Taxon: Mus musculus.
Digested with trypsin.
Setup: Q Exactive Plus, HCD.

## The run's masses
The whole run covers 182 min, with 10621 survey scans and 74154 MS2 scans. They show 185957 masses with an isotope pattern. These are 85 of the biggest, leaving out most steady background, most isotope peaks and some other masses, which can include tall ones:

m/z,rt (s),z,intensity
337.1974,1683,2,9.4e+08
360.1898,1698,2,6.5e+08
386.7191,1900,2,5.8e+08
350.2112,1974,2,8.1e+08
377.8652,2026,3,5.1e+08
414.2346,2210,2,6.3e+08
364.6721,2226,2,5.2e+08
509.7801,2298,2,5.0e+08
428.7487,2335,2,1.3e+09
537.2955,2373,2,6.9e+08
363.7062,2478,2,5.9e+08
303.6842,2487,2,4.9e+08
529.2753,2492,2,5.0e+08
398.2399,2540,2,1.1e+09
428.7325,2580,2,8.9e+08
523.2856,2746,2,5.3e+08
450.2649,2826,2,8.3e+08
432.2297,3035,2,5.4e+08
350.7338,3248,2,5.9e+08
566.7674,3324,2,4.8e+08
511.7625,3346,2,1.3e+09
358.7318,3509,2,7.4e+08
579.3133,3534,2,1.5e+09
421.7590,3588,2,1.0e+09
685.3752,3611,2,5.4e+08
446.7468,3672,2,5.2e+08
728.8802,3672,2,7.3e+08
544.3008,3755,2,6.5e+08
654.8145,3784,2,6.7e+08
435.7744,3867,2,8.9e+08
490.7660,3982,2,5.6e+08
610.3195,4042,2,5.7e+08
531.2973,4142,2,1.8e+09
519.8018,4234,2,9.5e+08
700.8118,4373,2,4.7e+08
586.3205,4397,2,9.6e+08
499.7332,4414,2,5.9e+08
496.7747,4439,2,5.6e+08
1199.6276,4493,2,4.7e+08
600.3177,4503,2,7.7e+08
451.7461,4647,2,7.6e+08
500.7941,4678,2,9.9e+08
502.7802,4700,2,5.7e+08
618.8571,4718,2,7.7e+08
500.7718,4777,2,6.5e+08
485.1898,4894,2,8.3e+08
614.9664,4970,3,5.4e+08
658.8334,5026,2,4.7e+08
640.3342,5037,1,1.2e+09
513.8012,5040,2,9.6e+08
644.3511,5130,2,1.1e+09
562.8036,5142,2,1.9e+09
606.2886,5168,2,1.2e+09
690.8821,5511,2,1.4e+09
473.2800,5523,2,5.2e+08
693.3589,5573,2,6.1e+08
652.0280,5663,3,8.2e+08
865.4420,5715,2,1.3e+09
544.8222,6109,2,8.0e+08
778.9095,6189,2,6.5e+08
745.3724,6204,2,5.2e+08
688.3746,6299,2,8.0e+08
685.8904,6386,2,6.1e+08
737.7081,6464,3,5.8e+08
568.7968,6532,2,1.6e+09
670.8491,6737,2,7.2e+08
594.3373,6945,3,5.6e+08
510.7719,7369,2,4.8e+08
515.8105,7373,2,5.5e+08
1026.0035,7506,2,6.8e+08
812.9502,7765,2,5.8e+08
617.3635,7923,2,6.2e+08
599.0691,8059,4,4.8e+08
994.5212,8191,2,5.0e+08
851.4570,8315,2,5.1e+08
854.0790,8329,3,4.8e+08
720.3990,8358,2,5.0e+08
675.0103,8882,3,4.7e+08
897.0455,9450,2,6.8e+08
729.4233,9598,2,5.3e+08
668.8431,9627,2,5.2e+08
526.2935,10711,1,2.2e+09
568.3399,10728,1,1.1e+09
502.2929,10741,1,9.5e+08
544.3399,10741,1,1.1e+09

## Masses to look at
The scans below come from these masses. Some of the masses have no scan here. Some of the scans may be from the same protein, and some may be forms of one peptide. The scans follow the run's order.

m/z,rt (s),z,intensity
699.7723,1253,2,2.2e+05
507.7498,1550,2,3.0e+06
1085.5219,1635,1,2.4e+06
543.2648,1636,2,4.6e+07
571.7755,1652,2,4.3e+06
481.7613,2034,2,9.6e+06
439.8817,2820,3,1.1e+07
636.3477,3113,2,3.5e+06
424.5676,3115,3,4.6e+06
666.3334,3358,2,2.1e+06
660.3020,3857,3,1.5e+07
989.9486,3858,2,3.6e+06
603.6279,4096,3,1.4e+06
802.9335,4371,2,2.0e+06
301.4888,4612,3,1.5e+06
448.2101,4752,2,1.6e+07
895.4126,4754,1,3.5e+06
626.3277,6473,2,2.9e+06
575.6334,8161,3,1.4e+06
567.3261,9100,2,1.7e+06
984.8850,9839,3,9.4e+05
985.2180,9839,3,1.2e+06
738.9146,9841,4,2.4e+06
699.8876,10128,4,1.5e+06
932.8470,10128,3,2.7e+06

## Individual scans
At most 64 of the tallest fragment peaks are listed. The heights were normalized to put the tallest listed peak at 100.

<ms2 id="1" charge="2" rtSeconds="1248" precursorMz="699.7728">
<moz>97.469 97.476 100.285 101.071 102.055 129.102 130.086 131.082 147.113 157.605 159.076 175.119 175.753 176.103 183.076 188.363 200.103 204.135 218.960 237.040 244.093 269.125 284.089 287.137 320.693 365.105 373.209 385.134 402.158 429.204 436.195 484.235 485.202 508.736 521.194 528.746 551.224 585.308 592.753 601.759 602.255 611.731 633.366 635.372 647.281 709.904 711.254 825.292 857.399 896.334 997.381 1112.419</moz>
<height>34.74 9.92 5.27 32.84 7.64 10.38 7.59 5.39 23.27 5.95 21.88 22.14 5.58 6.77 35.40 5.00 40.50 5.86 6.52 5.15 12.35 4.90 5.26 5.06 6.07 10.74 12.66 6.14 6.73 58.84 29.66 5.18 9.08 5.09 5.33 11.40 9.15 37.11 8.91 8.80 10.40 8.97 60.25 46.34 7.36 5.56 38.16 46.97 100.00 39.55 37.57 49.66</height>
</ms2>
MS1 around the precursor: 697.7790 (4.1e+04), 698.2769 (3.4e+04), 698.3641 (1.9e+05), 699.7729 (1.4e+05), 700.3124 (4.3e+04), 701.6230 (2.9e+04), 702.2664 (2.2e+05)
Best match: TGQDTANC[+57.0215]DTC[+57.0215]R (0.99)
Protein: Inhibitory synaptic factor 2A (Insyn2a, Q3USH1)
Annotation: 101.071: immonium Q | 131.082: a2 | 159.076: b2 | 175.119: y1 | 269.125: b3-H2O | 287.137: b3 | 385.134: b4-NH3 | 402.158: b4 | 436.195: y3 | 485.202: b5-H2O | 551.224: y4 | 611.731: y10-H2O(2+) | 711.254: y5 | 825.292: y6 | 896.334: y7 | 997.381: y8 | 1112.419: y9

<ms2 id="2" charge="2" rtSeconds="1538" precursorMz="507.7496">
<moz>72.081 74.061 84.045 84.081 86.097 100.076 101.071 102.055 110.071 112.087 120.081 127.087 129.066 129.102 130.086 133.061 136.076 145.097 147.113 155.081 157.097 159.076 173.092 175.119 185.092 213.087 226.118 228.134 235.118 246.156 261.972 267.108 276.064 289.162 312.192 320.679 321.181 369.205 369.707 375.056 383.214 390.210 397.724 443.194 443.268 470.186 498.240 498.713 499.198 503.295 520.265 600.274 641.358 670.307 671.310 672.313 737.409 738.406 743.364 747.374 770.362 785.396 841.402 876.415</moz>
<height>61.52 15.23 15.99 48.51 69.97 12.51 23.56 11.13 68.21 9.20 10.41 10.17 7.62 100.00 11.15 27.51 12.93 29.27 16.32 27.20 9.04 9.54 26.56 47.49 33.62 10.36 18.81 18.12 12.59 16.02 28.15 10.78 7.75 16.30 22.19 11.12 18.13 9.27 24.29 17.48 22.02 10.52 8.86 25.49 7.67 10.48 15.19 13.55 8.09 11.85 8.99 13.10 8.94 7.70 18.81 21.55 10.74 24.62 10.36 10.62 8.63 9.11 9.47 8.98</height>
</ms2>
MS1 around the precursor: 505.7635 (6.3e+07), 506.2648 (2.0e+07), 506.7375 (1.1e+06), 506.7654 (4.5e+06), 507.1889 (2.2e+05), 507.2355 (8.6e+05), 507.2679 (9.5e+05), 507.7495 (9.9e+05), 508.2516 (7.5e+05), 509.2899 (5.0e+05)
Best match: SPSPSPSEAR (0.40) / anything else (0.60)
Protein: Proline-rich transmembrane protein 2 (Prrt2, E9PUL5), if the peptide is right
Annotation: 84.045: immonium E-H2O | 102.055: immonium E | 112.087: immonium R-NH3 | 157.097: a2 | 175.119: y1 | 185.092: b2 | 246.156: y2 | 743.364: y7

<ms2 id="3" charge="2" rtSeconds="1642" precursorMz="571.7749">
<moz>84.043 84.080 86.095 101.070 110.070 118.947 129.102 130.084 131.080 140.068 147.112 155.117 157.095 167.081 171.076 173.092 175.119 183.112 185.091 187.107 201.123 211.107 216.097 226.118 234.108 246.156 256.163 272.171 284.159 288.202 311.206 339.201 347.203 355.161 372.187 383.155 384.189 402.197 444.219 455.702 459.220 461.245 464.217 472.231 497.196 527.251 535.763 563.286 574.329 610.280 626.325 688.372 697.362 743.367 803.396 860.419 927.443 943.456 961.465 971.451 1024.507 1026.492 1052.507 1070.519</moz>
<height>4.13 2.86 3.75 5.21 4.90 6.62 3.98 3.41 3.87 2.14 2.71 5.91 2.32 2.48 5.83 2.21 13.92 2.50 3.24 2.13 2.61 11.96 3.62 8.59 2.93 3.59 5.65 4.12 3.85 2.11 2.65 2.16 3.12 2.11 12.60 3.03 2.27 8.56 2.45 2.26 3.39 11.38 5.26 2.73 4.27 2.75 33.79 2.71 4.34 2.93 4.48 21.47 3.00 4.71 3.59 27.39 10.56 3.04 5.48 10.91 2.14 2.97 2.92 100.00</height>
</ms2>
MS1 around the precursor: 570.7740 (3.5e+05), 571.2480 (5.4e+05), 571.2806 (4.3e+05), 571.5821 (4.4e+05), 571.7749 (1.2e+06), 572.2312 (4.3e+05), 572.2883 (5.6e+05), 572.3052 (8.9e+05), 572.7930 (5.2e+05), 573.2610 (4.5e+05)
Best match: [+57.0215]-ASPSPSPSEAR (0.40) / anything else (0.60)
Protein: Proline-rich transmembrane protein 2 (Prrt2, E9PUL5), if the peptide is right
Annotation: 84.043: immonium E-H2O | 101.070: a1 | 175.119: y1 | 216.097: b2 | 246.156: y2 | 372.187: y7(2+) | 444.219: y4-H2O | 743.367: y7 | 927.443: y9

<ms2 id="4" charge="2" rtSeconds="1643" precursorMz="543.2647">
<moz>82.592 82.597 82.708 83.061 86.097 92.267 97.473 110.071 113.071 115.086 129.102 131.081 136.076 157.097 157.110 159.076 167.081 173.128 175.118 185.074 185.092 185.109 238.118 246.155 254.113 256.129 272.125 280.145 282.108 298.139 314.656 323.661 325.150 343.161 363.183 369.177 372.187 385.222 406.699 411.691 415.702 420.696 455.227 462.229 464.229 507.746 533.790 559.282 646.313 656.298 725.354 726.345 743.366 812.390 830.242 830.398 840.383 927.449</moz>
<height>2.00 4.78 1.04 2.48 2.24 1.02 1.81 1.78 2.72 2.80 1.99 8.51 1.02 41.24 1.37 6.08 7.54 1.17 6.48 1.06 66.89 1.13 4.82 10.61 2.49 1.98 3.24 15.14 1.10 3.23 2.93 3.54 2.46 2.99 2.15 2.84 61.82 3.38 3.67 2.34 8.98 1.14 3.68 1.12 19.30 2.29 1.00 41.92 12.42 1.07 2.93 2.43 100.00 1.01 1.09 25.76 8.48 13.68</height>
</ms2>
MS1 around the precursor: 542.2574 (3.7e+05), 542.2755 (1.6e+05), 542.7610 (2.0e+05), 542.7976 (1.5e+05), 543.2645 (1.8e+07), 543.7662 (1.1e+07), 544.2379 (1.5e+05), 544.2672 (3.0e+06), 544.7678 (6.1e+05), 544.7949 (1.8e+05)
Best match: ASPSPSPSEAR (0.99)
Protein: Proline-rich transmembrane protein 2 (Prrt2, E9PUL5)
Annotation: 131.081: a2 | 157.097: int SP-CO | 157.110: y1-H2O | 159.076: b2 | 167.081: int SP-H2O | 175.118: y1 | 185.092: int SP | 238.118: b3-H2O | 246.155: y2 | 254.113: int SPS-H2O | 256.129: b3 | 272.125: int SPS | 280.145: y5(2+) | 314.656: y6-H2O(2+) | 323.661: y6(2+) | 325.150: b4-H2O | 343.161: b4 | 363.183: y7-H2O(2+) | 369.177: int SPSP | 372.187: y7(2+) | 406.699: y8-H2O(2+) | 415.702: y8(2+) | 455.227: y9-H2O(2+) | 462.229: y4 | 464.229: y9(2+) | 507.746: y10(2+) | 559.282: y5 | 646.313: y6 | 725.354: y7-H2O | 726.345: y7-NH3 | 743.366: y7 | 812.390: y8-H2O | 830.398: y8 | 927.449: y9

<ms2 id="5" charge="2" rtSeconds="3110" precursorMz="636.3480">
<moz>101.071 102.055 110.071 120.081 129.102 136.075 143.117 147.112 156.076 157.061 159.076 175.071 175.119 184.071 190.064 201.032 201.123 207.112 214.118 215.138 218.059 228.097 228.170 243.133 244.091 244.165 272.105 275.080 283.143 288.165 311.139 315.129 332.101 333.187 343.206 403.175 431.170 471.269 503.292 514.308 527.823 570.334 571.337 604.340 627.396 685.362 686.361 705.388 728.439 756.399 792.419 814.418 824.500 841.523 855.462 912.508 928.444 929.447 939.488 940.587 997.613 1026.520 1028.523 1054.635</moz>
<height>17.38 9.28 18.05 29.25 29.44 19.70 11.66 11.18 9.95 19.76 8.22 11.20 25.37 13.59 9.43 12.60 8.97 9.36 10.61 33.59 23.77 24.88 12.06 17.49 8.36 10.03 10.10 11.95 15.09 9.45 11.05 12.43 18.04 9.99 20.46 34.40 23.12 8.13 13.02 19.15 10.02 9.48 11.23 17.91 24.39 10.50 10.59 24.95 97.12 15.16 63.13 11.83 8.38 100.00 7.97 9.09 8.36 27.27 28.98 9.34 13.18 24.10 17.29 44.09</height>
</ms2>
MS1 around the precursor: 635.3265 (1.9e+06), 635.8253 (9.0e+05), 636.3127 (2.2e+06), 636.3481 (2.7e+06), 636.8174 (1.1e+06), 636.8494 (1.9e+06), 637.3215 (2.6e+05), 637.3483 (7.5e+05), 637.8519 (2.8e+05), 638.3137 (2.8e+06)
Best match: GC[+57.0215]GGVITLNRPK (0.99)
Protein: 3-hydroxyisobutyryl-CoA hydrolase, mitochondrial (Hibch, Q8QZS1)
Annotation: 129.102: y1-H2O | 147.112: y1 | 190.064: a2 | 214.118: int GGV | 218.059: b2 | 244.165: y2 | 275.080: b3 | 332.101: b4 | 403.175: a5 | 431.170: b5 | 514.308: y4 | 527.823: y10(2+) | 627.396: y5 | 728.439: y6 | 824.500: y7-NH3 | 841.523: y7 | 940.587: y8 | 997.613: y9 | 1028.523: b10 | 1054.635: y10
Likely also present: SSASFSTTAVSAR (2+), giving 175.071: b2 | 175.119: y1 | 333.187: y3 | 503.292: y5 | 604.340: y6 | 705.388: y7 | 792.419: y8 | 939.488: y9 | 1026.520: y10

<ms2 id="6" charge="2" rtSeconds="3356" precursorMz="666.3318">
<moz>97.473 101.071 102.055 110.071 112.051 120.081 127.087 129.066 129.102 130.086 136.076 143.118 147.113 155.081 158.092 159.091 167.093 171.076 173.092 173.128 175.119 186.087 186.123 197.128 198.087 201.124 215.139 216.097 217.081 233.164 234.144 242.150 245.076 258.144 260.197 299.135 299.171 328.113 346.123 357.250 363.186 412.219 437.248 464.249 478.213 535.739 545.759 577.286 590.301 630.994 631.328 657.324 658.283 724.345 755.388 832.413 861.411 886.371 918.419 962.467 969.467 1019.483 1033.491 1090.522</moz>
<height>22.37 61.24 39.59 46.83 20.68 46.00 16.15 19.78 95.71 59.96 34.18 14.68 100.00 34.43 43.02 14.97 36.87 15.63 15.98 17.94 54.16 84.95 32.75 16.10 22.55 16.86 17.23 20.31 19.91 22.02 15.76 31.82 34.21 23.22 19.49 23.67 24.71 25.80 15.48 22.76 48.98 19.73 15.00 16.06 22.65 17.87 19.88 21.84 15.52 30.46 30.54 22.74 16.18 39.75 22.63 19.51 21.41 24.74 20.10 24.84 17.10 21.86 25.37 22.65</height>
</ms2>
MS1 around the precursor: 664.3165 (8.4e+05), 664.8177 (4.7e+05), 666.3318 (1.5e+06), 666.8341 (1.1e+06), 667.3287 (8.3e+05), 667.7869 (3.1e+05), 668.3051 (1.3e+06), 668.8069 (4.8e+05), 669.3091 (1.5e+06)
Best match: AGIATH[+57.0215]FVDSEK (0.45) / [+57.0215]-AGIATHFVDSEK (0.15) / anything else (0.40)
Protein: 3-hydroxyisobutyryl-CoA hydrolase, mitochondrial (Hibch, Q8QZS1), if the peptide is right
Annotation for the leading candidate: 101.071: a2 | 102.055: immonium E | 110.071: immonium H | 120.081: immonium F | 129.066: b2 | 129.102: y1-H2O | 130.086: y1-NH3 | 147.113: y1 | 242.150: b3 | 258.144: y2-H2O | 363.186: y3 | 478.213: y4 | 545.759: y9(2+) | 577.286: y5 | 590.301: b6-H2O | 657.324: precursor-H2O(2+) | 724.345: y6 | 755.388: b7 | 918.419: y7 | 969.467: b9 | 1019.483: y8 | 1090.522: y9

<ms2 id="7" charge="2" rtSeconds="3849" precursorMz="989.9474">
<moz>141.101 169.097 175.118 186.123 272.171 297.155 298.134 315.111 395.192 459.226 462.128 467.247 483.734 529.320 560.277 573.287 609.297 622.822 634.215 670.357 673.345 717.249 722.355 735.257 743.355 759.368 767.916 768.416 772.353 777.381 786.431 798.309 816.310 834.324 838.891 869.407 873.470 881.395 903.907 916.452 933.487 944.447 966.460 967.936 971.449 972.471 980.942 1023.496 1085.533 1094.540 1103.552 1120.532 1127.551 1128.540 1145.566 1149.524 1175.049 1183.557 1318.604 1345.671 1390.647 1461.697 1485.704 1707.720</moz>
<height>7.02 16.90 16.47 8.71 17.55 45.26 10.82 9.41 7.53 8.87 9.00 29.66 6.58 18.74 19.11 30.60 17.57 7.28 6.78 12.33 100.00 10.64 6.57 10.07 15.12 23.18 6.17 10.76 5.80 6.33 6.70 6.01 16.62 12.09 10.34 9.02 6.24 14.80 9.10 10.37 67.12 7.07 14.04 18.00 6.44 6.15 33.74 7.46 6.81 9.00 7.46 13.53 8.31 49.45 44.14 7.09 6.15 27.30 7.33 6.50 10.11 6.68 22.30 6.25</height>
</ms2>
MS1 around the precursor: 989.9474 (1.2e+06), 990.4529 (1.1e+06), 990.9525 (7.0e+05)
Best match: ATC[+57.0215]EGDTVPDFQETRPR (0.99)
Protein: a variant or close relative of Endophilin-B2 (Sh3glb2, Q8R3V5)
Annotation: 175.118: y1 | 272.171: y2 | 315.111: b3-H2O | 462.128: int C[+57.0215]EGD | 529.320: y4 | 573.287: y9(2+) | 622.822: y10(2+) | 634.215: b6 | 673.345: y11(2+) | 717.249: b7-H2O | 735.257: b7 | 759.368: y13(2+) | 768.416: y6-H2O | 816.310: b8-H2O | 834.324: b8 | 903.907: y15(2+) | 916.452: y7-NH3 | 933.487: y7 | 980.942: precursor-H2O(2+) | 1127.551: y9-H2O | 1128.540: y9-NH3 | 1145.566: y9 | 1345.671: y11 | 1707.720: b15

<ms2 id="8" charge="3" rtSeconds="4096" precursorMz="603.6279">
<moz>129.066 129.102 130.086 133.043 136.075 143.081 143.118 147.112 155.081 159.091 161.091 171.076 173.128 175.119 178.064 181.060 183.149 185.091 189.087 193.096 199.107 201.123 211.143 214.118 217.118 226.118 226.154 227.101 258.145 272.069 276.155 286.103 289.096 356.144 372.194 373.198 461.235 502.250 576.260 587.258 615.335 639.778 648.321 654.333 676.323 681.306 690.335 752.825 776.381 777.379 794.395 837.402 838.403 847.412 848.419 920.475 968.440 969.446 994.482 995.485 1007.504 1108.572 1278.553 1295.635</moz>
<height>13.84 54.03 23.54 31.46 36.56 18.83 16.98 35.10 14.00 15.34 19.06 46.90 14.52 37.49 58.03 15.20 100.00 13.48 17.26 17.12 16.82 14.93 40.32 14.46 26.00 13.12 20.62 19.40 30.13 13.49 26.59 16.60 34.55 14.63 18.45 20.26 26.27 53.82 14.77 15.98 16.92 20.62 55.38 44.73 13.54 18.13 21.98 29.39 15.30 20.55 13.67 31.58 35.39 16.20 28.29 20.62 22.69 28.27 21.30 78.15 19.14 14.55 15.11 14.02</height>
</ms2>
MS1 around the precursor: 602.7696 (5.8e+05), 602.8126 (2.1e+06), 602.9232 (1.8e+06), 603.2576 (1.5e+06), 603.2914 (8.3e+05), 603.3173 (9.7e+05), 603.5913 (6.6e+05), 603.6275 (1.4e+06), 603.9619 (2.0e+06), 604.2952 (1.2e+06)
Best match: C[+57.0215]QPKPPIEEDIPEEK (0.90)
Protein: Adenosine receptor A1 (Adora1, Q60612)
Annotation: 129.102: y1-H2O | 130.086: y1-NH3 | 133.043: a1 | 147.112: y1 | 258.145: y2-H2O | 272.069: b2-NH3 | 276.155: y2 | 289.096: b2 | 356.144: int PEE | 502.250: y4 | 615.335: y5 | 648.321: y11(2+) | 681.306: int PPIEED | 690.335: b6-H2O | 1295.635: y11

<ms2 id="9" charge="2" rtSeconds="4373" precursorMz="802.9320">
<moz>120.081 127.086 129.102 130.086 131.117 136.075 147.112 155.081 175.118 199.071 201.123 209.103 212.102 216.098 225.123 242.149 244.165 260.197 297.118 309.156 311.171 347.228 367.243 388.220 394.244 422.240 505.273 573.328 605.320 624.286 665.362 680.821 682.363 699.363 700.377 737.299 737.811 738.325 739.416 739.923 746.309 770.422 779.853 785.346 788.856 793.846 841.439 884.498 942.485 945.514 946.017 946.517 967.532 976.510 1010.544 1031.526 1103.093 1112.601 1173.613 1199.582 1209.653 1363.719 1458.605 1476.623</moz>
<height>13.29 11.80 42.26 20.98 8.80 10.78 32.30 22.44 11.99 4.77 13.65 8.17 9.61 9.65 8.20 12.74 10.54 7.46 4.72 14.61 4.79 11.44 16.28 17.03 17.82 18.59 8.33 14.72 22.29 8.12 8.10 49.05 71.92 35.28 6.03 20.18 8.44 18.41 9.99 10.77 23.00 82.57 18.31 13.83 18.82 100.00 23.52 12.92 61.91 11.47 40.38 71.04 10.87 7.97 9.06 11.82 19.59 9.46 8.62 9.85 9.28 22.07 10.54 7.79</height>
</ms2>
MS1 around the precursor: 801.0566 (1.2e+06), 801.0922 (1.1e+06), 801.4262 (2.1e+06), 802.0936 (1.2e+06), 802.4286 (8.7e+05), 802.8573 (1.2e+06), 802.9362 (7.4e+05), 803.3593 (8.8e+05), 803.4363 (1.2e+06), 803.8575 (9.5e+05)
Best match: LQPGPGITAAPVDSGPK (0.99)
Protein: Proline-rich transmembrane protein 2 (Prrt2, E9PUL5)
Annotation: 129.102: y1-H2O | 130.086: y1-NH3 | 147.112: y1 | 212.102: int GPG | 225.123: b2-NH3 | 242.149: b2 | 244.165: y2 | 309.156: int PGPG | 388.220: y4 | 422.240: int PGPGI | 605.320: y13(2+) | 682.363: y15(2+) | 699.363: y7 | 841.439: y9 | 942.485: y10 | 1112.601: y12 | 1209.653: y13 | 1363.719: y15

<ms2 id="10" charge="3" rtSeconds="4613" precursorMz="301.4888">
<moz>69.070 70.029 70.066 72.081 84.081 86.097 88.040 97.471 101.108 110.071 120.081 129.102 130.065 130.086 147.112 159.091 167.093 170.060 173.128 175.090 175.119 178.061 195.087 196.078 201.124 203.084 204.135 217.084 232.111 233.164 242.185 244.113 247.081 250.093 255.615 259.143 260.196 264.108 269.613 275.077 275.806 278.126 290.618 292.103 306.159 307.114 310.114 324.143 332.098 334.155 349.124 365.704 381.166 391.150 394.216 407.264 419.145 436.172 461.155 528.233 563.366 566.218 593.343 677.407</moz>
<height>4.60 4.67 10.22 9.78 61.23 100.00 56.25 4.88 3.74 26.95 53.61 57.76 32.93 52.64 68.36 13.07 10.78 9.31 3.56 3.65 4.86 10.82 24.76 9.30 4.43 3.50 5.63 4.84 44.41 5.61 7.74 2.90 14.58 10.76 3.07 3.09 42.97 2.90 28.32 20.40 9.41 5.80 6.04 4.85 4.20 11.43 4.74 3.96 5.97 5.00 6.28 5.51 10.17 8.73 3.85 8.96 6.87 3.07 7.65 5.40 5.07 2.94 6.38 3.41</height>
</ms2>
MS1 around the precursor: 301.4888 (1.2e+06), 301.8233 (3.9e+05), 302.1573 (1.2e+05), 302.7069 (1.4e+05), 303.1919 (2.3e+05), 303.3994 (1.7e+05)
Best match: DGHWFLK (0.99)
Protein: Disks large-associated protein 1 (Dlgap1, Q9D415)
Annotation: 84.081: immonium K-NH3 | 86.097: immonium L/I | 88.040: a1 | 101.108: immonium K | 110.071: immonium H | 120.081: immonium F | 129.102: y1-H2O | 130.086: y1-NH3 | 147.112: y1 | 159.091: immonium W | 167.093: int GH-CO | 195.087: int GH | 204.135: y3(2+) | 242.185: y2-H2O | 260.196: y2 | 292.103: b3-H2O | 306.159: int WF-CO | 310.114: b3 | 324.143: int HW | 334.155: int WF | 365.704: y5(2+) | 381.166: int GHW | 394.216: y6(2+) | 407.264: y3 | 528.233: int GHWF | 593.343: y4

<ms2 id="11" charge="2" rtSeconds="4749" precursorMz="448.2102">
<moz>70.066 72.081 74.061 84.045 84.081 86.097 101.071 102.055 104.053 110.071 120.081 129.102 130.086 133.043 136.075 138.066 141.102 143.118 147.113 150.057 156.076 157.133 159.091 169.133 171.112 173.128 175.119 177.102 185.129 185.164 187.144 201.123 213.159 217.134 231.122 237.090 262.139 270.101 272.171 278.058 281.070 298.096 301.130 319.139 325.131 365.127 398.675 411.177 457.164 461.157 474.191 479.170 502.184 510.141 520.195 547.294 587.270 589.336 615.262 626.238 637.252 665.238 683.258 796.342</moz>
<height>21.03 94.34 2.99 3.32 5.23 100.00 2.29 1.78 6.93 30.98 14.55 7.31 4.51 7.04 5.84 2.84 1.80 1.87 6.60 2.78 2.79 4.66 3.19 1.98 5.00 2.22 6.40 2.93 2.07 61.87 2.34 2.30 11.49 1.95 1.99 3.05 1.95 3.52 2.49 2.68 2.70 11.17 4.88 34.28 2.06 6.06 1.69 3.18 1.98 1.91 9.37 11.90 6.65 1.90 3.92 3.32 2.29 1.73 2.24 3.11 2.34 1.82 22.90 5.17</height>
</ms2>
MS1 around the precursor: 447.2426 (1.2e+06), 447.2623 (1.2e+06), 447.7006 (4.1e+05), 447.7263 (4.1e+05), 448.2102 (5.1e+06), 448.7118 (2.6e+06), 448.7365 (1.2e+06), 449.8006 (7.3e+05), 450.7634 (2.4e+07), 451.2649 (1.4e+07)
Best match: VLGNFWC[+57.0215] (0.85) / anything else (0.15)
Protein: Uncharacterized protein (Gm10258, Q6R5F8)
Annotation: 72.081: immonium V | 86.097: immonium L/I | 120.081: immonium F | 133.043: immonium C(cam) | 143.118: int LG-CO | 159.091: immonium W | 171.112: int LG | 185.164: a2 | 213.159: b2 | 319.139: int GNF | 365.127: y2 | 626.238: y4 | 683.258: y5 | 796.342: y6

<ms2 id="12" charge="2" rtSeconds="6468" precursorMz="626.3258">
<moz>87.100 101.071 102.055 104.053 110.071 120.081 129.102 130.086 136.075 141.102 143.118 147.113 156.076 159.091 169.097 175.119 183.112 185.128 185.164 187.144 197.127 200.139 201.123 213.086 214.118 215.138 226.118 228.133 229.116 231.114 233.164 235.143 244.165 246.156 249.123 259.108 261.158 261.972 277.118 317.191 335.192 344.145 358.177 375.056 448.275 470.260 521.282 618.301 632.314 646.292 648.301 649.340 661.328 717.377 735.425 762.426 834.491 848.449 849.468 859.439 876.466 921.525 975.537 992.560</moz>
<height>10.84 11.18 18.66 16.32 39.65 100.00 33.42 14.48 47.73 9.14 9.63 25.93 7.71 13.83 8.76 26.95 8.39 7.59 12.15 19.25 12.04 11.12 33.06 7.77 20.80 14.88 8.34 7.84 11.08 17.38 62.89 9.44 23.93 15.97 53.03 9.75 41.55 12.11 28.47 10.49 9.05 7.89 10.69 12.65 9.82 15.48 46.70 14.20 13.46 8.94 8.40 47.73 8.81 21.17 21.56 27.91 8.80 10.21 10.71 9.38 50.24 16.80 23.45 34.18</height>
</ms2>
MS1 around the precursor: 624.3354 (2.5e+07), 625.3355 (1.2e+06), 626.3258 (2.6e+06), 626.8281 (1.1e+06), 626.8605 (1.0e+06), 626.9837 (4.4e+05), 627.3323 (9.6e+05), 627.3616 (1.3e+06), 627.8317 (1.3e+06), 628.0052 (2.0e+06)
Best match: EFVNLQGFAAR (0.99)
Protein: F-box/LRR-repeat protein 16 (Fbxl16, A2RT62)
Annotation: 101.071: immonium Q | 102.055: a1 | 120.081: immonium F | 175.119: y1 | 246.156: y2 | 249.123: a2 | 259.108: b2-H2O | 277.118: b2 | 317.191: y3 | 358.177: b3-H2O | 521.282: y5 | 632.314: y6-NH3 | 649.340: y6 | 762.426: y7 | 859.439: y8-NH3 | 876.466: y8 | 975.537: y9
Likely also present: FLASVSTVLTSK (2+), giving 147.113: y1 | 261.158: b2 | 335.192: y3 | 448.275: y4 | 735.425: y7 | 834.491: y8 | 921.525: y9 | 992.560: y10

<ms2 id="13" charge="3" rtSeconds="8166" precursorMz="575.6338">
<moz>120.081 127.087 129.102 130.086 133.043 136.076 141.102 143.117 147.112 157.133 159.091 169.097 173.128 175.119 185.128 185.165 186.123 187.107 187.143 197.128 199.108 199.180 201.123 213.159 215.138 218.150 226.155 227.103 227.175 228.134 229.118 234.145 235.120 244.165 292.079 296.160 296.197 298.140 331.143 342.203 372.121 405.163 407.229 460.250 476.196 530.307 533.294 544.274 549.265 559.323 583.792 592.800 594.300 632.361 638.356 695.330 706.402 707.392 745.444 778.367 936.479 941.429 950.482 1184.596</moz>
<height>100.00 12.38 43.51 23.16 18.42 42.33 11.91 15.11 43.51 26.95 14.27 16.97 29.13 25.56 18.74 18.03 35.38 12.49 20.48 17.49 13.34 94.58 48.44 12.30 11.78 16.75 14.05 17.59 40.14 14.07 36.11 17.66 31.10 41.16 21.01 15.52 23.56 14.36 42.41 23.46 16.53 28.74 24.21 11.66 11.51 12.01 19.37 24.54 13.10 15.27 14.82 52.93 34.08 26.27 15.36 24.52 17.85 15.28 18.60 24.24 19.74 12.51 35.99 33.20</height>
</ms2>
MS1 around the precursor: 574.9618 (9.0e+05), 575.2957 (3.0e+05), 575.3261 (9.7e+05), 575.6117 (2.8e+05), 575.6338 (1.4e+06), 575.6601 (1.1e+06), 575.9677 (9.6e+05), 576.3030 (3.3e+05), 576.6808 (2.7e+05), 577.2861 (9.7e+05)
Best match: VEFDTFGELKVPTDK (0.15) / KLQGGGPQ[+0.9840]EPPNSRMK (0.15) / anything else (0.70)
Annotation for the leading candidate: 120.081: immonium F | 129.102: y1-H2O | 130.086: y1-NH3 | 147.112: y1 | 201.123: a2 | 229.118: b2 | 583.792: b10(2+)

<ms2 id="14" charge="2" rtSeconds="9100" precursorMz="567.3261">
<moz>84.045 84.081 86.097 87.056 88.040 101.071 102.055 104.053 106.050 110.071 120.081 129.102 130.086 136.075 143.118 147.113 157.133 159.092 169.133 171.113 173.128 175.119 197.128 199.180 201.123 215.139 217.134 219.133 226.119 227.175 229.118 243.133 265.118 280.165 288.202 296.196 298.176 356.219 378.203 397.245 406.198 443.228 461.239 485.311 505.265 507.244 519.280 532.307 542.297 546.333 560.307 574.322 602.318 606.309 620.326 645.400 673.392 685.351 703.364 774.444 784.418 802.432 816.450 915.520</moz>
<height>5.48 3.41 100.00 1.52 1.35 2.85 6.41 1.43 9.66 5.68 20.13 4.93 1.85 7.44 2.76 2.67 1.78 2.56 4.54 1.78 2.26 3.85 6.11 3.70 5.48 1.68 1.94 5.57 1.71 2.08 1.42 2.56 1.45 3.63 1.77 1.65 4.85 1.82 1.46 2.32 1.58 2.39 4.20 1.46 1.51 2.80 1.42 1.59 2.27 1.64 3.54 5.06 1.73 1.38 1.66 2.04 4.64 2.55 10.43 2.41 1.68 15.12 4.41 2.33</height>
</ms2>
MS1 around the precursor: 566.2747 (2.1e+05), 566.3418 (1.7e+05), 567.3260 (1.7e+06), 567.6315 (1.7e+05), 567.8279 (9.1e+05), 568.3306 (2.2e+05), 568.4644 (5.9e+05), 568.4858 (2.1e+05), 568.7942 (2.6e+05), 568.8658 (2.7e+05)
Best match: VPVTYLELLS (0.99)
Protein: Endophilin-B2 (Sh3glb2, Q8R3V5)
Annotation: 84.045: immonium E-H2O | 86.097: immonium L/I | 88.040: y1-H2O | 102.055: immonium E | 106.050: y1 | 136.075: immonium Y | 169.133: a2 | 197.128: b2 | 199.180: int LL-CO | 201.123: y2-H2O | 215.139: int LE-CO | 219.133: y2 | 227.175: int LL | 243.133: int LE | 265.118: int TY | 280.165: int PVT-H2O | 296.196: b3 | 298.176: int PVT | 356.219: int LEL | 378.203: int TYL | 397.245: b4 | 406.198: int YLE | 461.239: int PVTY | 507.244: int TYLE | 519.280: int YLEL | 542.297: b5-H2O | 560.307: b5 | 574.322: int PVTYL | 645.400: a6 | 673.392: b6 | 703.364: int PVTYLE | 784.418: b7-H2O | 802.432: b7 | 915.520: b8

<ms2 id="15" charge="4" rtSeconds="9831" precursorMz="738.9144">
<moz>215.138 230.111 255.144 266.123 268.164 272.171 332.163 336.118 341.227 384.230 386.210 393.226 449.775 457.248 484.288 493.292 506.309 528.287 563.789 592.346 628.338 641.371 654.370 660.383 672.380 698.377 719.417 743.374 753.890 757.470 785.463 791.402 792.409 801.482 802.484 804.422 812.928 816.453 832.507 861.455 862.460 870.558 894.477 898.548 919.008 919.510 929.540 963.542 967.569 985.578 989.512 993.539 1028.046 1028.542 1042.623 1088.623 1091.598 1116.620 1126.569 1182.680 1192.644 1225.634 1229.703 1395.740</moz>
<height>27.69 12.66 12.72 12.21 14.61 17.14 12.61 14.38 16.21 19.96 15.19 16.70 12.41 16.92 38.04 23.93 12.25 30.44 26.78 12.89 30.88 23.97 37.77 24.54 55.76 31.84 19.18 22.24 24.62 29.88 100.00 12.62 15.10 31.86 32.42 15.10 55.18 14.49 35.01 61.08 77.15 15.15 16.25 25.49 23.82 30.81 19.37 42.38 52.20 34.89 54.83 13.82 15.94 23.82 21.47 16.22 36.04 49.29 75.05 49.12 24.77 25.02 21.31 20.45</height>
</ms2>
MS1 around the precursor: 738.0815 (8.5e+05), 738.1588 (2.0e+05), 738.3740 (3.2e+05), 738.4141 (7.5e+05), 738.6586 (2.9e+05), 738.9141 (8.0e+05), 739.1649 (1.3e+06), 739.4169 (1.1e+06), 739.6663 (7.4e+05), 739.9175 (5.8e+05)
Best match: RALPFSLISMLVTQGLVHQGYLAANPR (0.99)
Protein: OCIA domain-containing protein 2 (Ociad2, Q9D8W7)
Annotation: 230.111: int TQ | 255.144: y2-NH3 | 266.123: int HQ | 272.171: y2 | 332.163: int ISM | 341.227: b3 | 384.230: b7-H2O(2+) | 386.210: y3 | 449.775: b8(2+) | 457.248: y4 | 484.288: b9-H2O(2+) | 493.292: b9(2+) | 528.287: y5 | 563.789: y10(2+) | 641.371: y6 | 654.370: b6-H2O | 672.380: b6 | 698.377: y13(2+) | 753.890: y14-NH3(2+) | 757.470: a7 | 785.463: b7 | 812.928: y15(2+) | 861.455: y8 | 862.460: y16(2+) | 870.558: a8 | 898.548: b8 | 919.008: y17(2+) | 919.510: y17(2+) isotope | 967.569: b9-H2O | 985.578: b9 | 989.512: y9 | 1028.046: y19(2+) | 1028.542: y19(2+) isotope | 1088.623: a10 | 1116.620: b10 | 1126.569: y10 | 1225.634: y11 | 1229.703: b11 | 1395.740: y13

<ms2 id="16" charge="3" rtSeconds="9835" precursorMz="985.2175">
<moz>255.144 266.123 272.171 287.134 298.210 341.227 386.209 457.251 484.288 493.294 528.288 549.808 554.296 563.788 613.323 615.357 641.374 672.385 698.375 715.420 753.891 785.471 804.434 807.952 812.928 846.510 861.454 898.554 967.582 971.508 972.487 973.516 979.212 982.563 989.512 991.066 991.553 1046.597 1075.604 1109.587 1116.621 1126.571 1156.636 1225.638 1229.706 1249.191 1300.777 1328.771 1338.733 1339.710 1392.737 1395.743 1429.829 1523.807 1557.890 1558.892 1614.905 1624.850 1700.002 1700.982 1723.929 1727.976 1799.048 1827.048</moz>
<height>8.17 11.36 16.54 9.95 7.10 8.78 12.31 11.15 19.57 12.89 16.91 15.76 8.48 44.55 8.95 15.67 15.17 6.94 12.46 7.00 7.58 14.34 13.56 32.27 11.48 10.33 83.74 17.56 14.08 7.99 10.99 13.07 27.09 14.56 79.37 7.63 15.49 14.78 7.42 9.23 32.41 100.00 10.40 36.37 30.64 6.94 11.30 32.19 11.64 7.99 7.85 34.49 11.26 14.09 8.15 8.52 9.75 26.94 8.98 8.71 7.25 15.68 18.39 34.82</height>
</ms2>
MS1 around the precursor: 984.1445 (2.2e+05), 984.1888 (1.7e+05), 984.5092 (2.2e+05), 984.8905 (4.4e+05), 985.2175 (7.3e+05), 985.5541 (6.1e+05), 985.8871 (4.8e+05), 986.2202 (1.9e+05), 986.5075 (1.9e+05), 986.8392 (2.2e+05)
Best match: RALPFSLISMLVTQGLVHQGYLAANPR isolated at M+1 (0.99)
Protein: OCIA domain-containing protein 2 (Ociad2, Q9D8W7)
Annotation: 255.144: y2-NH3 | 266.123: int HQ | 272.171: y2 | 287.134: int TQG | 341.227: b3 | 386.209: y3 | 457.251: y4 | 484.288: b9-H2O(2+) | 493.294: b9(2+) | 528.288: y5 | 549.808: b10-H2O(2+) | 563.788: y10(2+) | 613.323: y11(2+) | 615.357: b11(2+) | 641.374: y6 | 672.385: b6 | 698.375: y13(2+) | 715.420: b13(2+) | 753.891: y14-NH3(2+) | 785.471: b7 | 804.434: y7 | 807.952: b15(2+) | 812.928: y15(2+) | 861.454: y8 | 898.554: b8 | 967.582: b9-H2O | 972.487: y9-NH3 | 979.212: precursor-NH3(3+) | 982.563: b18(2+) | 989.512: y9 | 1046.597: b19(2+) | 1116.621: b10 | 1126.571: y10 | 1156.636: b21(2+) | 1225.638: y11 | 1229.706: b11 | 1300.777: a12 | 1328.771: b12 | 1338.733: y12 | 1395.743: y13 | 1429.829: b13 | 1523.807: y14 | 1557.890: b14 | 1558.892: b14 isotope | 1614.905: b15 | 1624.850: y15 | 1723.929: y16 | 1727.976: b16 | 1799.048: a17 | 1827.048: b17

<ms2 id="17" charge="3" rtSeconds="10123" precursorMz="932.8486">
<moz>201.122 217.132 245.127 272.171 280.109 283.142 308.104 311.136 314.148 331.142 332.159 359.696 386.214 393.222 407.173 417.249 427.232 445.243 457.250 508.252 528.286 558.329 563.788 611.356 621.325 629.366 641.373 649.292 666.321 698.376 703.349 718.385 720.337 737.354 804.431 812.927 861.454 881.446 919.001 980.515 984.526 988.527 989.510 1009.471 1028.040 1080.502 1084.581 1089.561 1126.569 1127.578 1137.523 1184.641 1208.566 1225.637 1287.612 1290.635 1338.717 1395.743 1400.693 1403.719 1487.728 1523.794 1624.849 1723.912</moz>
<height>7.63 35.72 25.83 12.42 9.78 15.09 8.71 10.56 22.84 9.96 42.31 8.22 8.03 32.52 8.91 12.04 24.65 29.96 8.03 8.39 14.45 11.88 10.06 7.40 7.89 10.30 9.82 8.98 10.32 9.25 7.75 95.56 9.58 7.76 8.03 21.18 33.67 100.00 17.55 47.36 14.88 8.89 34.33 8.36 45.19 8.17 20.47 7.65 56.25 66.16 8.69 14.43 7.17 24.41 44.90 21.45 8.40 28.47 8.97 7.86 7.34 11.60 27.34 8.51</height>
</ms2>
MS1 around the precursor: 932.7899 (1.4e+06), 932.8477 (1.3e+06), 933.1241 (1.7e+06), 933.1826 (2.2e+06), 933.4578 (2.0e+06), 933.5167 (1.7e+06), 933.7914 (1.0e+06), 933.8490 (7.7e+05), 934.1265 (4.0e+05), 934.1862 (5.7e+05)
Compared with scan 15, the neutral mass is about 156.10 Da lighter. Shared peaks include that scan's y10, y10(2+), y11, y13, y13(2+), y15(2+), y17(2+) and y19(2+). Shifted by that mass: scan 15's b7 to 629.366 (b6 here).
Best match: ALPFSLISMLVTQGLVHQGYLAANPR (0.99)
Protein: OCIA domain-containing protein 2 (Ociad2, Q9D8W7)
Annotation: 272.171: y2 | 314.148: int PFS-H2O | 332.159: int PFS | 386.214: y3 | 445.243: int LPFS | 457.250: y4 | 528.286: y5 | 558.329: int PFSLI | 563.788: y10(2+) | 611.356: b6-H2O | 629.366: b6 | 641.373: y6 | 698.376: y13(2+) | 804.431: y7 | 812.927: y15(2+) | 861.454: y8 | 919.001: y17(2+) | 984.526: y18(2+) | 988.527: b19-NH3(2+) | 989.510: y9 | 1028.040: y19(2+) | 1084.581: y20(2+) | 1126.569: y10 | 1184.641: y22(2+) | 1225.637: y11 | 1338.717: y12 | 1395.743: y13 | 1523.794: y14 | 1624.849: y15 | 1723.912: y16
Likely also present: YFAGNLASGGAAGATSLC[+57.0215]FVYPLDFAR (3+), giving 311.136: b2 | 393.222: y3 | 508.252: y4 | 666.321: b6 | 718.385: y6 | 737.354: b7 | 881.446: y7 | 980.515: y8 | 1009.471: b11 | 1080.502: b12 | 1127.578: y9 | 1137.523: b13 | 1208.566: b14 | 1287.612: y10 | 1400.693: y11 | 1487.728: y12

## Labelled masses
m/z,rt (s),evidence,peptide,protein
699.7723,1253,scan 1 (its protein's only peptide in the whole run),TGQDTANC[+57.0215]DTC[+57.0215]R,Insyn2a (rests on one peptide)
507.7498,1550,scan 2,SPSPSPSEAR (only a guess),"Prrt2, if the peptide is right"
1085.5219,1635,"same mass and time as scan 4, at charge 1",ASPSPSPSEAR,Prrt2
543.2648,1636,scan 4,ASPSPSPSEAR,Prrt2
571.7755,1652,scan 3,[+57.0215]-ASPSPSPSEAR (only a guess),"Prrt2, if the peptide is right"
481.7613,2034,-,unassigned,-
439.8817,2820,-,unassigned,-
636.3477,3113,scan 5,GC[+57.0215]GGVITLNRPK,Hibch
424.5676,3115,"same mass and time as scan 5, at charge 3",GC[+57.0215]GGVITLNRPK,Hibch
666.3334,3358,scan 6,AGIATH[+57.0215]FVDSEK (only a guess),"Hibch, if the peptide is right"
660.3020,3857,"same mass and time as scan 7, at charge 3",ATC[+57.0215]EGDTVPDFQETRPR,a variant or close relative of Sh3glb2
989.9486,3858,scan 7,ATC[+57.0215]EGDTVPDFQETRPR,a variant or close relative of Sh3glb2
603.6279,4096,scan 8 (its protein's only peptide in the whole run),C[+57.0215]QPKPPIEEDIPEEK,Adora1 (rests on one peptide)
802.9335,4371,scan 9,LQPGPGITAAPVDSGPK,Prrt2
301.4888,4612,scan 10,DGHWFLK,Dlgap1
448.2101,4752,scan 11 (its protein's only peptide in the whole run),VLGNFWC[+57.0215],Uncharacterized protein (Q6R5F8) (rests on one peptide)
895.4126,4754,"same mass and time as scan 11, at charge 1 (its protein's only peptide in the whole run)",VLGNFWC[+57.0215],Uncharacterized protein (Q6R5F8) (rests on one peptide)
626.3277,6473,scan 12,EFVNLQGFAAR,Fbxl16
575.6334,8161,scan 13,VEFDTFGELKVPTDK (only a guess),-
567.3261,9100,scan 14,VPVTYLELLS,Sh3glb2
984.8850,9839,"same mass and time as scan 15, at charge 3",RALPFSLISMLVTQGLVHQGYLAANPR,Ociad2
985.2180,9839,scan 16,RALPFSLISMLVTQGLVHQGYLAANPR isolated at M+1,Ociad2
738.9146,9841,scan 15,RALPFSLISMLVTQGLVHQGYLAANPR,Ociad2
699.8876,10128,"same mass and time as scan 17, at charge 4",ALPFSLISMLVTQGLVHQGYLAANPR,Ociad2
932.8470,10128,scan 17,ALPFSLISMLVTQGLVHQGYLAANPR,Ociad2

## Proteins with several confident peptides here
- Scans 4 and 9: 2 peptides of Proline-rich transmembrane protein 2 (Prrt2, E9PUL5). These scans cover residues 48-64 and 97-107 of its 346 residues. Scans 2 and 3 may belong here too.
- Scans 7 and 14: 2 peptides of Endophilin-B2 (Sh3glb2, Q8R3V5) or of its close relatives.
- Scans 15, 16 and 17: 2 peptides of OCIA domain-containing protein 2 (Ociad2, Q9D8W7). These scans cover residues 54-80 of its 154 residues.